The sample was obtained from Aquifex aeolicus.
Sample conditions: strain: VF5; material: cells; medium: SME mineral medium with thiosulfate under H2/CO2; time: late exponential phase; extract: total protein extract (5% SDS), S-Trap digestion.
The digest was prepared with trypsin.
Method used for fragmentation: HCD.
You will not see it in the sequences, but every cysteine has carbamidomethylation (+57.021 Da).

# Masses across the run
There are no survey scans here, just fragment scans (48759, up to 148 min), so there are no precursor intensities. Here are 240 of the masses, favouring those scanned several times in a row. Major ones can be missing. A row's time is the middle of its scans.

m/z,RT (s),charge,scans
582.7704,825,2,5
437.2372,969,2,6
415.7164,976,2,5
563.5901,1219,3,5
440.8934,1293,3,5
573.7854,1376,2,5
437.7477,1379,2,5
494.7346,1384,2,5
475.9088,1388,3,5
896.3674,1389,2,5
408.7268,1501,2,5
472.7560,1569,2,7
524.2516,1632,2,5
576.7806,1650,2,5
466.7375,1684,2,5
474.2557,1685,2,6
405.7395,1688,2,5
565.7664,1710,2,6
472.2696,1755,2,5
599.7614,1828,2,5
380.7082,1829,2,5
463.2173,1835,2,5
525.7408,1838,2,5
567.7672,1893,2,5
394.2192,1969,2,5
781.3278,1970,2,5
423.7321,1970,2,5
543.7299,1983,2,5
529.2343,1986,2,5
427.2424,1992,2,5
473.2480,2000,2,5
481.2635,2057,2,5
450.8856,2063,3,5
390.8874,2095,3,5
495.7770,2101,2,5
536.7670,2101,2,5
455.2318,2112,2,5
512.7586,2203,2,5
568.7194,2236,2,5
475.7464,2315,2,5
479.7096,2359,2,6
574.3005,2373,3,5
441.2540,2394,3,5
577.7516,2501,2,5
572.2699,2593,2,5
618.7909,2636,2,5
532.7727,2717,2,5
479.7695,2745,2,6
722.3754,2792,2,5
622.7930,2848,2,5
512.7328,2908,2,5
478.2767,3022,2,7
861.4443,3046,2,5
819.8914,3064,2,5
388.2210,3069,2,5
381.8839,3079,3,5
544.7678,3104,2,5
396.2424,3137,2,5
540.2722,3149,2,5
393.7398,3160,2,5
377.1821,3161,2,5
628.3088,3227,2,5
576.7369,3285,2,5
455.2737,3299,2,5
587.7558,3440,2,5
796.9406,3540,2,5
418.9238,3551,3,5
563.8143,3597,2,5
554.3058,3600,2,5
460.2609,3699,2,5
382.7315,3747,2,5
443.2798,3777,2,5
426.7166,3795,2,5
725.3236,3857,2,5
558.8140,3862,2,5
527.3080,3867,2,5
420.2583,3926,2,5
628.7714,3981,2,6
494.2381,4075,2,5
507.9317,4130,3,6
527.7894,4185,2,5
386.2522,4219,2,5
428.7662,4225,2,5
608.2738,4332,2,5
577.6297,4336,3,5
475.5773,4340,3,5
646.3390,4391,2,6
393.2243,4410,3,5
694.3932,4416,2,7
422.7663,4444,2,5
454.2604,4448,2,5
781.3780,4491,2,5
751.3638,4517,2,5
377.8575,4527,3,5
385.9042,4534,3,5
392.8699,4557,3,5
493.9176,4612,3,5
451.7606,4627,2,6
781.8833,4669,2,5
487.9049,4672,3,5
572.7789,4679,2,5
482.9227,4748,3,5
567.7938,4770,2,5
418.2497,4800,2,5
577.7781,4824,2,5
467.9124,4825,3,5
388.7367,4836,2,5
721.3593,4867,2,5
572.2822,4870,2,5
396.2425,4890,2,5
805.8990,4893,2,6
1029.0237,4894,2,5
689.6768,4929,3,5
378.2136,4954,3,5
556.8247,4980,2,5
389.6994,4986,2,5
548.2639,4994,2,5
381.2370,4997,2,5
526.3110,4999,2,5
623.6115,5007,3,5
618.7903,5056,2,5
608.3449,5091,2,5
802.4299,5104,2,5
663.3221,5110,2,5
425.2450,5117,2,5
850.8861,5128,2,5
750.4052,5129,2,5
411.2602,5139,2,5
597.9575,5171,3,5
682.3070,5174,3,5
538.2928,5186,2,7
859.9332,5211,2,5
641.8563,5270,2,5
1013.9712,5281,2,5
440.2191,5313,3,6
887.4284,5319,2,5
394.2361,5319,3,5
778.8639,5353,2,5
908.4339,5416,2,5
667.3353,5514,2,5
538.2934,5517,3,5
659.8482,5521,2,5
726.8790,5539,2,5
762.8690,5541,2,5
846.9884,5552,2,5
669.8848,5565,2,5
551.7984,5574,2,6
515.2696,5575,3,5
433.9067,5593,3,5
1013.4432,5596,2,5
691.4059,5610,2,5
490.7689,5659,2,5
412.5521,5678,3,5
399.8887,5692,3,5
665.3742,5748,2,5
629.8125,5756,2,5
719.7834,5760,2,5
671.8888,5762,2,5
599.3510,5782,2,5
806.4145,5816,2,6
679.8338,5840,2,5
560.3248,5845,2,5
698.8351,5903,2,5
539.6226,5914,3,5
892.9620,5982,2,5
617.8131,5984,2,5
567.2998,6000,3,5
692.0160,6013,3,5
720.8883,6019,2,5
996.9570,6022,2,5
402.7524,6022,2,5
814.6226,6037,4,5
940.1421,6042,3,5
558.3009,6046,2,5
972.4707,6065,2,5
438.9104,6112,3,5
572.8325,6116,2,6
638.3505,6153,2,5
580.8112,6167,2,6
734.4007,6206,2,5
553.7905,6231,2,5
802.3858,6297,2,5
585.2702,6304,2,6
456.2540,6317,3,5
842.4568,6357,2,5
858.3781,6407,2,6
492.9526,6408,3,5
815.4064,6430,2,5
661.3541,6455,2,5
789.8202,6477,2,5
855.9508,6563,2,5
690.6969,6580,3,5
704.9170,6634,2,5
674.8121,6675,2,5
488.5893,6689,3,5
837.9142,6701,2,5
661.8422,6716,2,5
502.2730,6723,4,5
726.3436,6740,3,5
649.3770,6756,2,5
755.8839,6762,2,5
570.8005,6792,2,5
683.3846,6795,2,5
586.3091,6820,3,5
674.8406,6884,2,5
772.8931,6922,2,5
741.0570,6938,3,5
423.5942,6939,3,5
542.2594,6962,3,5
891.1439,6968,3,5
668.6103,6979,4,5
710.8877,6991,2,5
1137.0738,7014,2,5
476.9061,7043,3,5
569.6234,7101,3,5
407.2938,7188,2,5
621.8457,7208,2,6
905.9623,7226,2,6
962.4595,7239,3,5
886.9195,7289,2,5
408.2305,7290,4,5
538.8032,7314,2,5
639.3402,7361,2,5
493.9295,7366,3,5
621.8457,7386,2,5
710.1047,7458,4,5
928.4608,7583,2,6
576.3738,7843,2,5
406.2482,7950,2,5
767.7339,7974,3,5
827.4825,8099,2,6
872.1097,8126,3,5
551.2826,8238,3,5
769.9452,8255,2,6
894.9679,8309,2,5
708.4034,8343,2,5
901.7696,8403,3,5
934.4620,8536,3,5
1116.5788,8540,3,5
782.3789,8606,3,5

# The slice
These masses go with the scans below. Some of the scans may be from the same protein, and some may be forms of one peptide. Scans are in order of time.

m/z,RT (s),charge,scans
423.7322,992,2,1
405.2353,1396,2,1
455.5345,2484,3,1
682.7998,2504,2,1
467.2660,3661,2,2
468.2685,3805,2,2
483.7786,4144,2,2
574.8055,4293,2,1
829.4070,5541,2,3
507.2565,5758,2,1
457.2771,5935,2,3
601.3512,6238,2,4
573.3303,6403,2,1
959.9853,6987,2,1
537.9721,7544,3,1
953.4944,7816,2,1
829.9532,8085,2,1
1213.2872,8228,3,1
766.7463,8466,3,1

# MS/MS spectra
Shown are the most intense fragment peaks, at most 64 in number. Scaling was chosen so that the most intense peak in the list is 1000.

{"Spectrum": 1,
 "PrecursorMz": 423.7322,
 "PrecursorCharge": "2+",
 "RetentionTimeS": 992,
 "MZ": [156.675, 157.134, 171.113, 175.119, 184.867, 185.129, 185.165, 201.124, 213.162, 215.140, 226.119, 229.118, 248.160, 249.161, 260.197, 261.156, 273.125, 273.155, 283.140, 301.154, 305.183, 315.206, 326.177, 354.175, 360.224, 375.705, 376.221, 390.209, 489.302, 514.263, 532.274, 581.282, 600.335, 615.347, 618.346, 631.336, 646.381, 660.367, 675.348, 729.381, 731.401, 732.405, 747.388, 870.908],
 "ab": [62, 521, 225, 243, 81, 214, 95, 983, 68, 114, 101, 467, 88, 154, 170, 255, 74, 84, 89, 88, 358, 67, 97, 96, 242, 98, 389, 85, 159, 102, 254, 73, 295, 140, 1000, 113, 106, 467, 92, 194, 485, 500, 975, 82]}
Fragment matches: 248.160 y2 +TK | 305.183 y3 +G | 376.221 y4 +A | 489.302 y5 +L | 618.346 y6 +E | 747.388 y7 +E | 229.118 b2 +VE | 600.335 y6-H2O | 729.381 y7-H2O | 201.124 a2 | 157.134 int. LA-CO | 185.129 int. LA
Match: VEELAGTK
Confidence: very strong, 99%
Close rivals: none

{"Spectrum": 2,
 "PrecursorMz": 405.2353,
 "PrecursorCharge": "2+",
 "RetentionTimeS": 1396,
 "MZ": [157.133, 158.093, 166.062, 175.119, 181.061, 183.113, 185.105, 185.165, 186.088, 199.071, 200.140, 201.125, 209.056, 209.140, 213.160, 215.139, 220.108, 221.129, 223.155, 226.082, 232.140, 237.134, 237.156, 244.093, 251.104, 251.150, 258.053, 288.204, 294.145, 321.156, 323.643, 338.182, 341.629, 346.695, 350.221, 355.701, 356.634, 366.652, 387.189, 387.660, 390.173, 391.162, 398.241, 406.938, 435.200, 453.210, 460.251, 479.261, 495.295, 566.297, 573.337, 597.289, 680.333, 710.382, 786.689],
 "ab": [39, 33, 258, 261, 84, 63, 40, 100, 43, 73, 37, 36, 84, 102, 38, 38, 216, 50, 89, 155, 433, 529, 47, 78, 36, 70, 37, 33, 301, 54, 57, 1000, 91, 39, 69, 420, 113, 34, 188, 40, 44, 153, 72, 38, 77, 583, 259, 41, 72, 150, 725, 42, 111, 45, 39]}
Fragment matches: 175.119 y1 +R | 232.140 y2 +G | 460.251 y4 +ID | 573.337 y5 +I | 355.701 y6++ +H | 237.134 b2 +VH | 350.221 b3 +I | 158.093 y1-NH3 | 346.695 y6-H2O++ | 209.140 a2 | 479.261 int. HIID
Match: VHIIDGR
Confidence: very strong, 99%
Close rivals: none

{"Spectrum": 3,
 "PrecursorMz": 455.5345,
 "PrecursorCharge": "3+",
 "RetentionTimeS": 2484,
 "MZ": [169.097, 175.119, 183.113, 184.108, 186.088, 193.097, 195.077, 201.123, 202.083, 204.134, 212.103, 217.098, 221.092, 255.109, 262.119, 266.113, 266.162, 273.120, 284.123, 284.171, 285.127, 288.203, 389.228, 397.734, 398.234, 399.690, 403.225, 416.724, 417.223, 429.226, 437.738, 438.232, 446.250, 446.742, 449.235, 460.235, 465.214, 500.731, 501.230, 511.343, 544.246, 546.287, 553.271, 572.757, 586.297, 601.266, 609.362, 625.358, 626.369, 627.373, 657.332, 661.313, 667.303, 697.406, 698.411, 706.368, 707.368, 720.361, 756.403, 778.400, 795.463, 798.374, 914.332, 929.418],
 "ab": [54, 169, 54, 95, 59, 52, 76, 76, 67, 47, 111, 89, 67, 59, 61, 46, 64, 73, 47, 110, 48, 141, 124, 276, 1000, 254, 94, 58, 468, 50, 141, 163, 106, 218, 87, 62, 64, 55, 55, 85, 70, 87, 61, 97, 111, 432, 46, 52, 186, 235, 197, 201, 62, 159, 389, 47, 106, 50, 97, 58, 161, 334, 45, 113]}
Fragment matches: 175.119 y1 +R | 288.203 y2 +L | 546.287 y4 +EE | 661.313 y5 +D | 798.374 y6 +H | 399.690 y6++ | 929.418 y7 +M | 465.214 y7++ | 500.731 y8++ +A | 544.246 y9++ +S | 572.757 y10++ +G | 601.266 y11++ +G | 221.092 b2 +YG | 193.097 a2 | 202.083 int. GGS | 273.120 int. GGSA | 501.230 y8++ isotope
Match: YGGSAMHDEELR
Confidence: very strong, 99%
Close rivals: none
Further peaks fit a co-eluting peptide: FNADYVAHGSTGK, 3+, precursor 456.22. Ions: 204.134 y2 | 262.119 b2 | 449.235 y5 | 586.297 y6 | 657.332 y7 | 756.403 y8

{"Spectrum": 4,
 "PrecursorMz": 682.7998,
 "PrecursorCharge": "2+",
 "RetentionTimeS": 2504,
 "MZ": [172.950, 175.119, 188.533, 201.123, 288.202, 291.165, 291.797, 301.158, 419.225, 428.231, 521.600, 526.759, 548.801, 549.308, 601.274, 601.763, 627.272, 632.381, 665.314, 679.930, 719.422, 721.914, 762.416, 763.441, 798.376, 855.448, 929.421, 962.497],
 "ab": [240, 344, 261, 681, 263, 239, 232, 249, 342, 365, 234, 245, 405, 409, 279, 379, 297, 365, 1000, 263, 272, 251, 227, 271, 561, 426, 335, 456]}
Same neutral mass as scan 3, in a different charge state and at about the same time. Recurring here: scan 3's y1, y2, y6, y7 and y11++.
Fragment matches: 175.119 y1 +R | 288.202 y2 +L | 798.376 y6 | 929.421 y7 +M | 601.274 y11++
Match: YGGSAMHDEELR
Confidence: strong, 90%
Close rivals: none

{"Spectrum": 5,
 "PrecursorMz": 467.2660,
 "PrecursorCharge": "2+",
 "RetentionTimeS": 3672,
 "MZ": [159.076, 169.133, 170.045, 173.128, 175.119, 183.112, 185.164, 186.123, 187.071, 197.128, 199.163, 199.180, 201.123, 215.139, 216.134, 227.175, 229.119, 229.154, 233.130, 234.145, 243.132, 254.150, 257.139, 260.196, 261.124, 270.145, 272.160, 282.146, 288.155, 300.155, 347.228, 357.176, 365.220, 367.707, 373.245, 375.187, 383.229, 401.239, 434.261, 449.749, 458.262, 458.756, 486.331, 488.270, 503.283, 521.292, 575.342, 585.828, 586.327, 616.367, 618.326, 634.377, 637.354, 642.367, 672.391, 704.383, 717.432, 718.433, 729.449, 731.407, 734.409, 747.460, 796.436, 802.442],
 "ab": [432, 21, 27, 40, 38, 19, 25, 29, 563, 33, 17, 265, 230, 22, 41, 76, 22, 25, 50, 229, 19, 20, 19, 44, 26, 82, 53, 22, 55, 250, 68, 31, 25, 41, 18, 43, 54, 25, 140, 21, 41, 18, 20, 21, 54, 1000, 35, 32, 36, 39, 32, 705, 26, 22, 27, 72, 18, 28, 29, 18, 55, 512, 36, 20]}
Fragment matches: 234.145 y2 +SK | 347.228 y3 +L | 434.261 y4 +S | 521.292 y5 +S | 634.377 y6 +I | 747.460 y7 +L | 187.071 b2 +GE | 300.155 b3 +L | 216.134 y2-H2O | 503.283 y5-H2O | 616.367 y6-H2O | 729.449 y7-H2O | 282.146 b3-H2O | 159.076 a2 | 272.160 a3 | 458.262 parent-H2O++ | 458.756 parent-NH3++ | 173.128 int. IS-CO | 183.112 int. IS-H2O | 199.180 int. LI-CO | 201.123 int. IS | 215.139 int. EL-CO | 227.175 int. LI | 243.132 int. EL | 270.145 int. ISS-H2O | 288.155 int. ISS | 375.187 int. SSLS | 401.239 int. LISS
Match: GELISSLSK
Confidence: very strong, 99%
Close rivals: none

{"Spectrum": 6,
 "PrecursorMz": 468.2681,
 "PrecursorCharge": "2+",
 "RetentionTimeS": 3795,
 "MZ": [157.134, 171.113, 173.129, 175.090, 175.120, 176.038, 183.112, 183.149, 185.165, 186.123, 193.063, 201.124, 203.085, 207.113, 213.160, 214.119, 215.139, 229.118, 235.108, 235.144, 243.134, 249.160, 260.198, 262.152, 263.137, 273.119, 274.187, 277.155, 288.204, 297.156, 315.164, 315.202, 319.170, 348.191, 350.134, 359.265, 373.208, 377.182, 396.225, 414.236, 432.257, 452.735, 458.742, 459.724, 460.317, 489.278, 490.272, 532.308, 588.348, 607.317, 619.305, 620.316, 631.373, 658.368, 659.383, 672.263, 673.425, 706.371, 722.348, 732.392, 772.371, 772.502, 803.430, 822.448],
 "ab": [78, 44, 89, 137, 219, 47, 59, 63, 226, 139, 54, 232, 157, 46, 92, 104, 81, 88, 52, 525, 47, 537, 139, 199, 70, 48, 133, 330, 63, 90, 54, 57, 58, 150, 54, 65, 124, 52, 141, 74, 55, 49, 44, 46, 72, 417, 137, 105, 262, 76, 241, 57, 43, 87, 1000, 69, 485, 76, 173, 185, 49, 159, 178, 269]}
Fragment matches: 175.120 y1 +R | 319.170 y3 +SG | 432.257 y4 +L | 489.278 y5 +G | 588.348 y6 +V | 659.383 y7 +A | 822.448 y8 +Y | 277.155 b2 +IY | 348.191 b3 +A | 249.160 a2 | 315.164 int. GLSG
Match: IYAVGLSGR
Confidence: very strong, 99%
Close rivals: none

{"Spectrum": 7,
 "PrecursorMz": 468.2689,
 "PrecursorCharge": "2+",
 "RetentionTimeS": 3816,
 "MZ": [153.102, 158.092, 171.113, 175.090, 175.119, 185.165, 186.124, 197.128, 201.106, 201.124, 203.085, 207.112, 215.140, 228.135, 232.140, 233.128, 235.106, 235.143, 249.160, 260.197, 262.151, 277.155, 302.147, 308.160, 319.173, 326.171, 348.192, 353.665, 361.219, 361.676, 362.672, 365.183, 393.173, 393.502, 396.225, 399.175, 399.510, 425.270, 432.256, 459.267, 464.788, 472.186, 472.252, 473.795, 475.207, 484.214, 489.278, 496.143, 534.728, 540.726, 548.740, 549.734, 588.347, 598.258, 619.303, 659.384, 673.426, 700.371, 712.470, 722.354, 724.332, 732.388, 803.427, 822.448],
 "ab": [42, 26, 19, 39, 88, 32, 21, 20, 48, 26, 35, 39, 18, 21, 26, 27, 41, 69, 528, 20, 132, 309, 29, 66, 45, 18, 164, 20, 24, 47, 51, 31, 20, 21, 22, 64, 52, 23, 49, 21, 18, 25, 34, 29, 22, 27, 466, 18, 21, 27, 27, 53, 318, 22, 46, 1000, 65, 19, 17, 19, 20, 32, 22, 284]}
The same precursor as scan 6 and at about the same time. The peaks in common include scan 6's b3, y1, y3, y4, y5, y6, y7 and y8.
Fragment matches: 175.119 y1 +R | 232.140 y2 +G | 319.173 y3 +S | 432.256 y4 +L | 489.278 y5 +G | 588.347 y6 +V | 659.384 y7 +A | 822.448 y8 +Y | 277.155 b2 +IY | 348.192 b3 +A | 158.092 y1-NH3 | 302.147 y3-NH3 | 472.252 y5-NH3 | 249.160 a2 | 459.267 parent-H2O++ | 171.113 int. AV | 201.124 int. LS | 207.112 int. YA-CO | 228.135 int. AVG | 235.106 int. YA
Match: IYAVGLSGR
Confidence: very strong, 99%
Close rivals: none

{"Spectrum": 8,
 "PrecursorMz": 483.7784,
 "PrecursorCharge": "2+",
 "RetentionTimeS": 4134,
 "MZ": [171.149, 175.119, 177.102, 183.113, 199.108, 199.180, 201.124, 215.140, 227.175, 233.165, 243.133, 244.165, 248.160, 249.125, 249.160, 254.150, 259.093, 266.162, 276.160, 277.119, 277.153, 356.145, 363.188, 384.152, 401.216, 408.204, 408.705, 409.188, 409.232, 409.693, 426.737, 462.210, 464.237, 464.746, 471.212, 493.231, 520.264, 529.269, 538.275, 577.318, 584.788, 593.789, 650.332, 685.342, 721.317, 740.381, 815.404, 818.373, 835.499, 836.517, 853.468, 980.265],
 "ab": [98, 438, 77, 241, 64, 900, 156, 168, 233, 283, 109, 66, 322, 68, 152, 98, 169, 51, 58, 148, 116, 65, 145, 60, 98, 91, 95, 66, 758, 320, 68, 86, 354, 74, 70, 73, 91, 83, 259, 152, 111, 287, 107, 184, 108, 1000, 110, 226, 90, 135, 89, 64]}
Fragment matches: 248.160 y2 +TK | 363.188 y3 +D | 464.237 y4 +T | 577.318 y5 +L | 740.381 y6 +Y | 853.468 y7 +I | 227.175 b2 +LI | 199.180 a2 | 493.231 int. YLTD
Match: LIYLTDTK
Confidence: very strong, 99%
Close rivals: none

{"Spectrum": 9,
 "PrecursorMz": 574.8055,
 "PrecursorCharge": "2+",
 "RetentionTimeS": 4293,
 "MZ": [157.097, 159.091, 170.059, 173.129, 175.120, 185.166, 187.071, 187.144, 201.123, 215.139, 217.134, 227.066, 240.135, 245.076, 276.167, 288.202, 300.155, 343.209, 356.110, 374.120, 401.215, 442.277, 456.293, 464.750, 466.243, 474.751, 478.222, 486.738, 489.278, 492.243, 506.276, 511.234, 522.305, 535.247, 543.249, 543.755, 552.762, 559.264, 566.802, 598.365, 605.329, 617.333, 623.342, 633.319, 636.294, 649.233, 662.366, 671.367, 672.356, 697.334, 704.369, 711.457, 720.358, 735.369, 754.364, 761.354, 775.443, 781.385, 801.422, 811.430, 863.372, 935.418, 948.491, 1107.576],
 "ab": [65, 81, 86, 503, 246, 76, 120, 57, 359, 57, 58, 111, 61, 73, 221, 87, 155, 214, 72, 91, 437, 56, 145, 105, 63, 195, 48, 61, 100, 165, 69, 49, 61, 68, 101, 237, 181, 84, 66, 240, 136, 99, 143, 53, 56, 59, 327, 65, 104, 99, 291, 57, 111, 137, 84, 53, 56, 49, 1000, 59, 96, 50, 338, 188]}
Fragment matches: 175.120 y1 +R | 276.167 y2 +T | 489.278 y4 +VN | 617.333 y5 +Q | 704.369 y6 +S | 801.422 y7 +P | 401.215 y7++ | 948.491 y8 +F | 474.751 y8++ | 201.123 b2 +SI | 173.129 a2
Match: SIFPSQVNTR
Confidence: very strong, 99%
Close rivals: none

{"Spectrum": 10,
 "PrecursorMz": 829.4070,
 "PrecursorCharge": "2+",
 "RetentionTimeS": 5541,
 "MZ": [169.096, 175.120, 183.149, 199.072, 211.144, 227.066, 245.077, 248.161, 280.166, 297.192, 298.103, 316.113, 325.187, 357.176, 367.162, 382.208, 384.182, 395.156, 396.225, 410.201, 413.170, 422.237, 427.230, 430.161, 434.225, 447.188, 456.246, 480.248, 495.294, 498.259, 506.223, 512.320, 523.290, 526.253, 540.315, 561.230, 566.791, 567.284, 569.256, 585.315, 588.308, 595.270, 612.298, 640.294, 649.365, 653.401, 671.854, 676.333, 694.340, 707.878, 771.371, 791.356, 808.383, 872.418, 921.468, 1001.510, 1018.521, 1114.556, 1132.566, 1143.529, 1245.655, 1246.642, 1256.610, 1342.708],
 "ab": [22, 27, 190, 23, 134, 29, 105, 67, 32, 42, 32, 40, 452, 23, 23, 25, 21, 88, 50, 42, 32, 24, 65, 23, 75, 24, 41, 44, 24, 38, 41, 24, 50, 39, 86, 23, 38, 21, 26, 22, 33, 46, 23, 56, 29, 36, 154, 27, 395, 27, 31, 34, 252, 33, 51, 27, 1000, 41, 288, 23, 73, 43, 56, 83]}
Fragment matches: 248.161 y2 +TK | 434.225 y4 +GE | 694.340 y6 +PY | 808.383 y7 +N | 921.468 y8 +I | 1018.521 y9 +P | 1132.566 y10 +N | 566.791 y10++ | 1245.655 y11 +L | 1342.708 y12 +P | 671.854 y12++ | 245.077 b2 +ED | 316.113 b3 +A | 413.170 b4 +P | 526.253 b5 +L | 640.294 b6 +N | 676.333 y6-H2O | 791.356 y7-NH3 | 1114.556 y10-H2O | 227.066 b2-H2O | 298.103 b3-H2O | 395.156 b4-H2O | 498.259 a5 | 612.298 a6 | 169.096 int. AP | 183.149 int. PL-CO | 211.144 int. PL | 325.187 int. PLN | 396.225 int. APLN | 422.237 int. PLNP | 447.188 int. PYGE | 649.365 int. PLNPIN
Match: EDAPLNPINPYGETK
Confidence: very strong, 99%
Close rivals: none

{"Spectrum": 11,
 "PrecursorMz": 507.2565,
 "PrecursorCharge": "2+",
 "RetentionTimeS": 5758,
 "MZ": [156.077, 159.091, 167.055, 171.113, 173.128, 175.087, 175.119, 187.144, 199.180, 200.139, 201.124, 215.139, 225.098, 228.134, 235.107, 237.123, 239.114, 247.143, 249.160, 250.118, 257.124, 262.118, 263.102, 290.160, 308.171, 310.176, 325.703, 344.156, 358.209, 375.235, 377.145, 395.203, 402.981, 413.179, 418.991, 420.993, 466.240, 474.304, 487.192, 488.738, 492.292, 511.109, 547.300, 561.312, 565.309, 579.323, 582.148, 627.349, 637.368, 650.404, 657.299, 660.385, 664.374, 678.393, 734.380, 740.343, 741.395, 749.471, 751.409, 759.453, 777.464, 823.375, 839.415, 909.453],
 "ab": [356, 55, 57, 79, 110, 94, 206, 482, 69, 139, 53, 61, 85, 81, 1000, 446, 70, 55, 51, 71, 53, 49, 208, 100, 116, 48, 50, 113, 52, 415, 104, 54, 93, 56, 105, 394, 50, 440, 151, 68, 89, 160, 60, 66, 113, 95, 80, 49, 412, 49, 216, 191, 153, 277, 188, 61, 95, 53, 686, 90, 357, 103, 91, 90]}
Fragment matches: 175.119 y1 +R | 375.235 y3 +SL | 474.304 y4 +V | 637.368 y5 +Y | 751.409 y6 +N | 263.102 b2 +DF | 377.145 b3 +N | 358.209 y3-NH3 | 734.380 y6-NH3 | 235.107 a2
Match: DFNYVSLR
Confidence: very strong, 99%
Close rivals: none

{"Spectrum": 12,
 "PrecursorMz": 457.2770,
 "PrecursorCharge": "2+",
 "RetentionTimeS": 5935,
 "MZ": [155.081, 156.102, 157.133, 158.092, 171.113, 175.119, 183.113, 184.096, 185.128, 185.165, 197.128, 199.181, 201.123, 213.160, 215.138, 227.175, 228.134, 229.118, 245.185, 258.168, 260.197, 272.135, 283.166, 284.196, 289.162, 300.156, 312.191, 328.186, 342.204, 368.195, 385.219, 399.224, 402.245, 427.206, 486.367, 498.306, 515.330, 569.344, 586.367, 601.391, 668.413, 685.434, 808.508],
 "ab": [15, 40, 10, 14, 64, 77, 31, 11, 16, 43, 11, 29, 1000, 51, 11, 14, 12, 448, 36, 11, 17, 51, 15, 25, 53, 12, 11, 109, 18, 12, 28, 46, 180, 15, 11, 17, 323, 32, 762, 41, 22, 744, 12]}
Fragment matches: 175.119 y1 +R | 289.162 y2 +N | 402.245 y3 +I | 515.330 y4 +L | 258.168 y4++ | 586.367 y5 +A | 685.434 y6 +V | 229.118 b2 +DI | 328.186 b3 +V | 399.224 b4 +A | 158.092 y1-NH3 | 272.135 y2-NH3 | 385.219 y3-NH3 | 498.306 y4-NH3 | 569.344 y5-NH3 | 668.413 y6-NH3 | 201.123 a2 | 157.133 int. AL-CO | 171.113 int. VA | 185.128 int. AL | 185.165 int. IV-CO | 199.181 int. LI-CO | 213.160 int. IV | 227.175 int. LI | 228.134 int. IN | 284.196 int. IVA
Match: DIVALINR
Confidence: very strong, 99%
Close rivals: none

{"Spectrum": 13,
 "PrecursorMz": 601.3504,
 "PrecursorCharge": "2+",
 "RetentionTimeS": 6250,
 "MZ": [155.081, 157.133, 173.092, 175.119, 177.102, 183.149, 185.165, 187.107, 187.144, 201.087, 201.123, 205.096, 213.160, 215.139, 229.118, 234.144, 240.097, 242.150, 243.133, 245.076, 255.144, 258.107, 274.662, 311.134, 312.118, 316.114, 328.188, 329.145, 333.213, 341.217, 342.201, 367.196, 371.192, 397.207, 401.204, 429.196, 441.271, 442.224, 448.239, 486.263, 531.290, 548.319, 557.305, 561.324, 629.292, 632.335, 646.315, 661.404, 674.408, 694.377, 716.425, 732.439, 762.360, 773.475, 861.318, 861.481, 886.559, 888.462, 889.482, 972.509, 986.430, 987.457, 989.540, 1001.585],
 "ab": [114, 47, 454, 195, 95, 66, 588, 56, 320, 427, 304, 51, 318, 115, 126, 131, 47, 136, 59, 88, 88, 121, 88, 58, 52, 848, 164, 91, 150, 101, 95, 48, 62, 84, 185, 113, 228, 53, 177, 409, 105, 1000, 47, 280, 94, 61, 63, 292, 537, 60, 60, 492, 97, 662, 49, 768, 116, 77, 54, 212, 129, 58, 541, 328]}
Fragment matches: 175.119 y1 +R | 548.319 y4 +PYI | 661.404 y5 +L | 732.439 y6 +A | 861.481 y7 +E | 989.540 y8 +Q | 213.160 b2 +VL | 341.217 b3 +Q | 531.290 y4-NH3 | 972.509 y8-NH3 | 185.165 a2 | 311.134 int. QEA-H2O | 329.145 int. QEA | 371.192 int. LQE
Match: VLQEALPYIR
Confidence: very strong, 99%
Close rivals: none
Further peaks fit a co-eluting peptide: AEDIVILDVSK, 2+, precursor 601.34. Ions: 201.087 b2 | 234.144 y2 | 316.114 b3 | 333.213 y3 | 429.196 b4 | 448.239 y4 | 561.324 y5 | 674.408 y6 | 773.475 y7 | 886.559 y8 | 1001.585 y9

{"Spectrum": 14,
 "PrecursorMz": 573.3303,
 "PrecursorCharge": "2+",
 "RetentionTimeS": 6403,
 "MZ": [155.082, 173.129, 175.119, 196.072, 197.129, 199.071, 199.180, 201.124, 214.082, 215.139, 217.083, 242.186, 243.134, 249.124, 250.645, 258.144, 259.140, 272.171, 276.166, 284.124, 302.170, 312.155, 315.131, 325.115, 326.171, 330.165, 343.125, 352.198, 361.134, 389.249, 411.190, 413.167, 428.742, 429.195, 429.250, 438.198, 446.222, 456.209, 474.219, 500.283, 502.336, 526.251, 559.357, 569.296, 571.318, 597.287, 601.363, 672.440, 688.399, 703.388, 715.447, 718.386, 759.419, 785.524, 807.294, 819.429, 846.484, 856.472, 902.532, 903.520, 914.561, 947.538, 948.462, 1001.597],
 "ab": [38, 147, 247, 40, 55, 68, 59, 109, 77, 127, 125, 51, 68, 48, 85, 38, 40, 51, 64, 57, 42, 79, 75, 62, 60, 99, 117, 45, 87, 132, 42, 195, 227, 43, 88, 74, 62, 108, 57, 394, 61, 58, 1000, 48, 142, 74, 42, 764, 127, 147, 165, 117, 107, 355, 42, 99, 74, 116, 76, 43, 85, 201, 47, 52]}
Fragment matches: 175.119 y1 +R | 276.166 y2 +T | 389.249 y3 +I | 502.336 y4 +I | 559.357 y5 +G | 672.440 y6 +I | 785.524 y7 +L | 914.561 y8 +E | 1001.597 y9 +S | 361.134 b4 | 474.219 b5 +L | 259.140 y2-NH3 | 214.082 b3-H2O | 343.125 b4-H2O | 456.209 b5-H2O | 569.296 b6-H2O | 446.222 a5 | 197.129 int. IT-H2O | 199.071 int. SE-H2O | 215.139 int. IT | 217.083 int. SE | 243.134 int. EL | 312.155 int. SEL-H2O | 330.165 int. SEL
Match: GSSELIGIITR
Confidence: very strong, 99%
Close rivals: none
Further peaks fit a co-eluting peptide: TVTMGVISALR, 2+, precursor 574.33. Ions: 201.124 b2 | 302.170 b3 | 715.447 y7 | 846.484 y8 | 947.538 y9

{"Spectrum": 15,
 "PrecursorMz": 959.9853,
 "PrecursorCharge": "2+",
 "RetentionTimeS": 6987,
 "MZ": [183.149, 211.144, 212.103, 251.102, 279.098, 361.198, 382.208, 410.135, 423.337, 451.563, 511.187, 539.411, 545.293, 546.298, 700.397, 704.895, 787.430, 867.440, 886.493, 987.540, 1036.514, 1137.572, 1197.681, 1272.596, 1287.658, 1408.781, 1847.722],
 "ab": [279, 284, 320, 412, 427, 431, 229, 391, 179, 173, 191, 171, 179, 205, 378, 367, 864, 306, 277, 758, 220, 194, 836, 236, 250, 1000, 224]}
Fragment matches: 700.397 y6 | 787.430 y7 +S | 886.493 y8 +V | 987.540 y9 +T | 1197.681 y11 +PI | 1408.781 y13 +PN | 704.895 y13++ | 279.098 b2 +DY | 410.135 b3 +M | 511.187 b4 +T | 251.102 a2 | 183.149 int. PI-CO | 211.144 int. PI | 212.103 int. PN
Match: DYMTPNPITVSPNQTLK
Confidence: very strong, 99%
Close rivals: none

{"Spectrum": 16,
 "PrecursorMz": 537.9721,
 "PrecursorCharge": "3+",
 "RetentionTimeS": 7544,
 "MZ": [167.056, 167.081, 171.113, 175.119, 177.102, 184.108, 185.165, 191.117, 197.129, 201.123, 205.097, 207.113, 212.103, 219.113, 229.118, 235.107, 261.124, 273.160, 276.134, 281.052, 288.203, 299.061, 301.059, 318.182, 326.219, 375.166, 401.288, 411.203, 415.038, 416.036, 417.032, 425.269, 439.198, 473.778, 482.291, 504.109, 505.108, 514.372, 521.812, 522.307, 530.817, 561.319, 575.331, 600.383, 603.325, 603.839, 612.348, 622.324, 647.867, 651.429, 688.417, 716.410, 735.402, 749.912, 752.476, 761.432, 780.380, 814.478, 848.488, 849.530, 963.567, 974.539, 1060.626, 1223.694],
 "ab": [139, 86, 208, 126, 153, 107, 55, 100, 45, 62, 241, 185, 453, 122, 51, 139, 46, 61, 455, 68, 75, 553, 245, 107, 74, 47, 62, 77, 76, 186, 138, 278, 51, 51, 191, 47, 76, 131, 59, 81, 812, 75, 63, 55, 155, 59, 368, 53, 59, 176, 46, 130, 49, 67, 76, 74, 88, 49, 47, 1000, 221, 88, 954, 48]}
Fragment matches: 175.119 y1 +R | 288.203 y2 +I | 401.288 y3 +I | 514.372 y4 +L | 651.429 y5 +H | 326.219 y5++ | 752.476 y6 +T | 849.530 y7 +P | 425.269 y7++ | 963.567 y8 +N | 482.291 y8++ | 1060.626 y9 +P | 530.817 y9++ | 1223.694 y10 +Y | 612.348 y10++ | 647.867 y11++ +A | 749.912 y13++ +GF | 171.113 b2 +IG | 318.182 b3 +F | 473.778 y8-NH3++ | 521.812 y9-H2O++ | 522.307 y9-NH3++ | 603.839 y10-NH3++ | 177.102 int. GF-CO | 184.108 int. PN-CO | 191.117 int. FA-CO | 205.097 int. GF | 207.113 int. AY-CO | 212.103 int. PN | 219.113 int. FA | 235.107 int. AY | 261.124 int. YP | 276.134 int. GFA | 375.166 int. YPN | 439.198 int. GFAY
Match: IGFAYPNPTHLIIR
Confidence: very strong, 99%
Close rivals: none

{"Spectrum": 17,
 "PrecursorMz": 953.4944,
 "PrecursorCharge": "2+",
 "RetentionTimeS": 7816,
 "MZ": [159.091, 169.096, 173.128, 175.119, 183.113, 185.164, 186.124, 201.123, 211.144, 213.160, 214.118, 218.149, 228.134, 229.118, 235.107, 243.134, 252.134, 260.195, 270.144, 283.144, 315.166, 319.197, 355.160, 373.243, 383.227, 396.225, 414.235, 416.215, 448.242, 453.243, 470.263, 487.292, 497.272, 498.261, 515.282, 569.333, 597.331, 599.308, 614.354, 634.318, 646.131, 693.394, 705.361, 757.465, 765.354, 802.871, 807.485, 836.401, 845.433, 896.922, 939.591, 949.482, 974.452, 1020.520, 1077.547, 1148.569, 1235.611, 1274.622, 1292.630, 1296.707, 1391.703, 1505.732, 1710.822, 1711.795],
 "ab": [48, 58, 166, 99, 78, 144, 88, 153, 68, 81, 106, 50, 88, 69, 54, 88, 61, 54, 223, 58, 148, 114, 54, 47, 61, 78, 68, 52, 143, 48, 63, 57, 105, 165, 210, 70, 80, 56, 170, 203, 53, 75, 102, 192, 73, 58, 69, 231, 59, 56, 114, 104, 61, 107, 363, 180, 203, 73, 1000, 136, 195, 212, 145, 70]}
Fragment matches: 218.149 y2 +AK | 319.197 y3 +T | 448.242 y4 +E | 634.318 y5 +W | 765.354 y6 +M | 836.401 y7 +A | 949.482 y8 +I | 1020.520 y9 +A | 1077.547 y10 +G | 1148.569 y11 +A | 1235.611 y12 +S | 1292.630 y13 +G | 1391.703 y14 +V | 1505.732 y15 +N | 201.123 b2 +VT | 515.282 b5 +SLN | 614.354 b6 +V | 1274.622 y13-H2O | 183.113 b2-H2O | 270.144 b3-H2O | 383.227 b4-H2O | 497.272 b5-H2O | 498.261 b5-NH3 | 597.331 b6-NH3 | 173.128 a2 | 186.124 int. NV-CO | 214.118 int. NV | 228.134 int. LN | 315.166 int. SLN | 414.235 int. SLNV | 416.215 int. TSLN | 159.091 Imm-W
Match: VTSLNVGSAGAIAMWETAK
Confidence: very strong, 99%
Close rivals: none

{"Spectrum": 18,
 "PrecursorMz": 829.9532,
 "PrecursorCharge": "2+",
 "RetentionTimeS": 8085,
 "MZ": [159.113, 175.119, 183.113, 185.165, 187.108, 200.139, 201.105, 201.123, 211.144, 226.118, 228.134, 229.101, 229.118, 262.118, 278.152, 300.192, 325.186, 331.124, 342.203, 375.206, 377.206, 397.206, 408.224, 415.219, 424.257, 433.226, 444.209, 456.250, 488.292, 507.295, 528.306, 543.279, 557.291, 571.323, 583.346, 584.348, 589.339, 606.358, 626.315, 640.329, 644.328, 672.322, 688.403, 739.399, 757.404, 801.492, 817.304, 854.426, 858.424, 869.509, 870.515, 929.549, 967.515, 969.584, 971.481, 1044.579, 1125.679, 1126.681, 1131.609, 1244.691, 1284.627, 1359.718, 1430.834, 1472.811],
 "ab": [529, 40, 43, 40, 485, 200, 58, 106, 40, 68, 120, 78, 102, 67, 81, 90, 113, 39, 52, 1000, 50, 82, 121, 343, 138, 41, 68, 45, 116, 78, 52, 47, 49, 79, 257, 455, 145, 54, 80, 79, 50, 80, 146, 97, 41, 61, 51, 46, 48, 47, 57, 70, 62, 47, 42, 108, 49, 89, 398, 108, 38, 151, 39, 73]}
Fragment matches: 278.152 y2 +MK | 375.206 y3 +P | 488.292 y4 +I | 589.339 y5 +T | 688.403 y6 +V | 801.492 y7 +I | 929.549 y8 +Q | 1044.579 y9 +D | 1131.609 y10 +S | 1244.691 y11 +I | 1359.718 y12 +D | 1472.811 y13 +L | 187.108 b2 +SV | 300.192 b3 +L | 415.219 b4 +D | 528.306 b5 +I | 858.424 b8 +SDQ | 571.323 y5-H2O | 397.206 b4-H2O | 159.113 a2 | 183.113 int. IS-H2O | 201.105 int. PM-CO | 201.123 int. IS | 211.144 int. IP | 229.101 int. PM | 229.118 int. LD | 331.124 int. SDQ | 342.203 int. LDI | 444.209 int. ISDQ
Match: SVLDISDQIVTIPMK
Confidence: very strong, 99%
Close rivals: none

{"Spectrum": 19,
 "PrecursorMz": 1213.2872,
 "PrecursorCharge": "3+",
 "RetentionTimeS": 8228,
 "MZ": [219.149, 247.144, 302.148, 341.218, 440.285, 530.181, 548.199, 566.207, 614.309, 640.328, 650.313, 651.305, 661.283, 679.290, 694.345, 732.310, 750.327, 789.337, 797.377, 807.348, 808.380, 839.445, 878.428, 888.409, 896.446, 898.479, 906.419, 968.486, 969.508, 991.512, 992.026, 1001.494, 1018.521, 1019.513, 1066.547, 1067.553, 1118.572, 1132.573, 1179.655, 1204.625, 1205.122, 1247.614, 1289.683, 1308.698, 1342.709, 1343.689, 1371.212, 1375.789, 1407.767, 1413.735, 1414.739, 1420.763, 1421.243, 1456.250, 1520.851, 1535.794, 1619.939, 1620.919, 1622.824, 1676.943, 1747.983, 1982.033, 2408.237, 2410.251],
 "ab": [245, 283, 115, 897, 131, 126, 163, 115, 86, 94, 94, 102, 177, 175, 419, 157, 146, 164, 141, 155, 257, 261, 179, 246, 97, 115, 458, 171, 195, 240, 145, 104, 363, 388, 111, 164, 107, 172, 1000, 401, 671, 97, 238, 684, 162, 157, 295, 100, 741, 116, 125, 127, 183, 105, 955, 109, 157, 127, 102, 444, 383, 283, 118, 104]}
Fragment matches: 694.345 y6 | 808.380 y7 +N | 1018.521 y9 +PI | 1132.573 y10 +N | 1342.709 y12 +PL | 1413.735 y13 +A | 1982.033 y18 | 991.512 y18++ | 2408.237 y22 | 1204.625 y22++ | 1289.683 y24++ +GI | 1371.212 y25++ +Y | 1420.763 y26++ +V | 1456.250 y27++ +A | 247.144 b2 +FV | 797.377 b8 | 896.446 b9 +V | 1001.494 y9-NH3 | 878.428 b9-H2O | 219.149 a2 | 640.328 int. PVKEDA | 1205.122 y22++ isotope | 1414.739 y13 isotope
Match: FVFSSSAAVYGIPESIPVKEDAPLNPINPYGETK at M+1
Confidence: strong, 90%
Close rivals: none

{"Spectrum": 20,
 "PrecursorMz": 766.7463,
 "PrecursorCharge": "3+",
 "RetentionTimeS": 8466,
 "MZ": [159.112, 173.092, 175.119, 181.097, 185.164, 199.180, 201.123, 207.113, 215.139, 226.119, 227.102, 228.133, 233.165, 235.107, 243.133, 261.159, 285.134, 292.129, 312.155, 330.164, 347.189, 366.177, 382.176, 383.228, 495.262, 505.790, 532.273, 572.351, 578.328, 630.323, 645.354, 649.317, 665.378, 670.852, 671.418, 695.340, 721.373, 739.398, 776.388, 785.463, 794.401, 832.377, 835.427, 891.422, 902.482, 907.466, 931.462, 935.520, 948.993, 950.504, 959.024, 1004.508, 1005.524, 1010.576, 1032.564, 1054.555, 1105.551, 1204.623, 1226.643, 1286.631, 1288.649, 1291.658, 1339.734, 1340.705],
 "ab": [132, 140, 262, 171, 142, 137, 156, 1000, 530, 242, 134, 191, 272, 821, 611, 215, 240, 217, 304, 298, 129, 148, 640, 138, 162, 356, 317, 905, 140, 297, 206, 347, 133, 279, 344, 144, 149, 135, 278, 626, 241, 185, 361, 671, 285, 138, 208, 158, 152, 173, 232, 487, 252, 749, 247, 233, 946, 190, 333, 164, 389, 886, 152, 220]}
Fragment matches: 175.119 y1 +R | 572.351 y5 | 671.418 y6 +V | 785.463 y7 +N | 1010.576 y9 +PQ | 505.790 y9++ | 1226.643 y11 +TD | 1339.734 y12 +I | 902.482 y16++ | 959.024 y17++ +I | 1032.564 y18++ +F | 235.107 b2 +SF | 382.176 b3 +F | 495.262 b4 +I | 1288.649 b11 | 950.504 y17-NH3++ | 1054.555 b9-H2O | 207.113 a2 | 312.155 int. ITD-H2O | 330.164 int. ITD | 366.177 int. IDH
Match: SFFIVIDHITDPQNVGNLLR
Confidence: very strong, 99%
Close rivals: none

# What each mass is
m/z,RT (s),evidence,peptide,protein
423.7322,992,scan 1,VEELAGTK,tsnR
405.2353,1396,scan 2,VHIIDGR,argB
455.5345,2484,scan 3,YGGSAMHDEELR,argB
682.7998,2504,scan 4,YGGSAMHDEELR,argB
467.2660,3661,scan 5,GELISSLSK,argB
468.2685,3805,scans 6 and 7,IYAVGLSGR,argB
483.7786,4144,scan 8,LIYLTDTK,argB
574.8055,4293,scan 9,SIFPSQVNTR,CBS domain-containing protein (O66749)
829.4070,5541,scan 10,EDAPLNPINPYGETK,galE
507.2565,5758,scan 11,DFNYVSLR,galE
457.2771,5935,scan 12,DIVALINR,argB
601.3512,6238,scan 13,VLQEALPYIR,argB
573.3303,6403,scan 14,GSSELIGIITR,CBS domain-containing protein (O66749)
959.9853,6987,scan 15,DYMTPNPITVSPNQTLK,CBS domain-containing protein (O66749)
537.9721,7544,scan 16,IGFAYPNPTHLIIR,galE
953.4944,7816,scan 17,VTSLNVGSAGAIAMWETAK,tsnR
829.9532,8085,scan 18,SVLDISDQIVTIPMK,tsnR
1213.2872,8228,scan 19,FVFSSSAAVYGIPESIPVKEDAPLNPINPYGETK at M+1,galE
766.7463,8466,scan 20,SFFIVIDHITDPQNVGNLLR,tsnR

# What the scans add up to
- Scans 1, 17, 18 and 20: 4 peptides of rRNA methylase (tsnR, O67731). These scans cover residues 57-64, 93-112, 202-216 and 219-237 of its 240 residues.
- Scans 2, 3, 4, 5, 6, 7, 8, 12 and 13: 7 peptides of Acetylglutamate kinase (argB, O67848). These scans cover residues 10-19, 30-41, 107-114, 120-128, 214-221, 228-236 and 270-276 of its 298 residues.
- Scans 9, 14 and 15: 3 peptides of CBS domain-containing protein (aq_438, O66749). These scans cover residues 167-176, 198-214 and 297-307 of its 319 residues.
- Scans 10, 11, 16 and 19: 4 peptides of UDP-glucose 4-epimerase (galE, O67164). These scans cover residues 112-145, 161-168 and 181-194 of its 327 residues.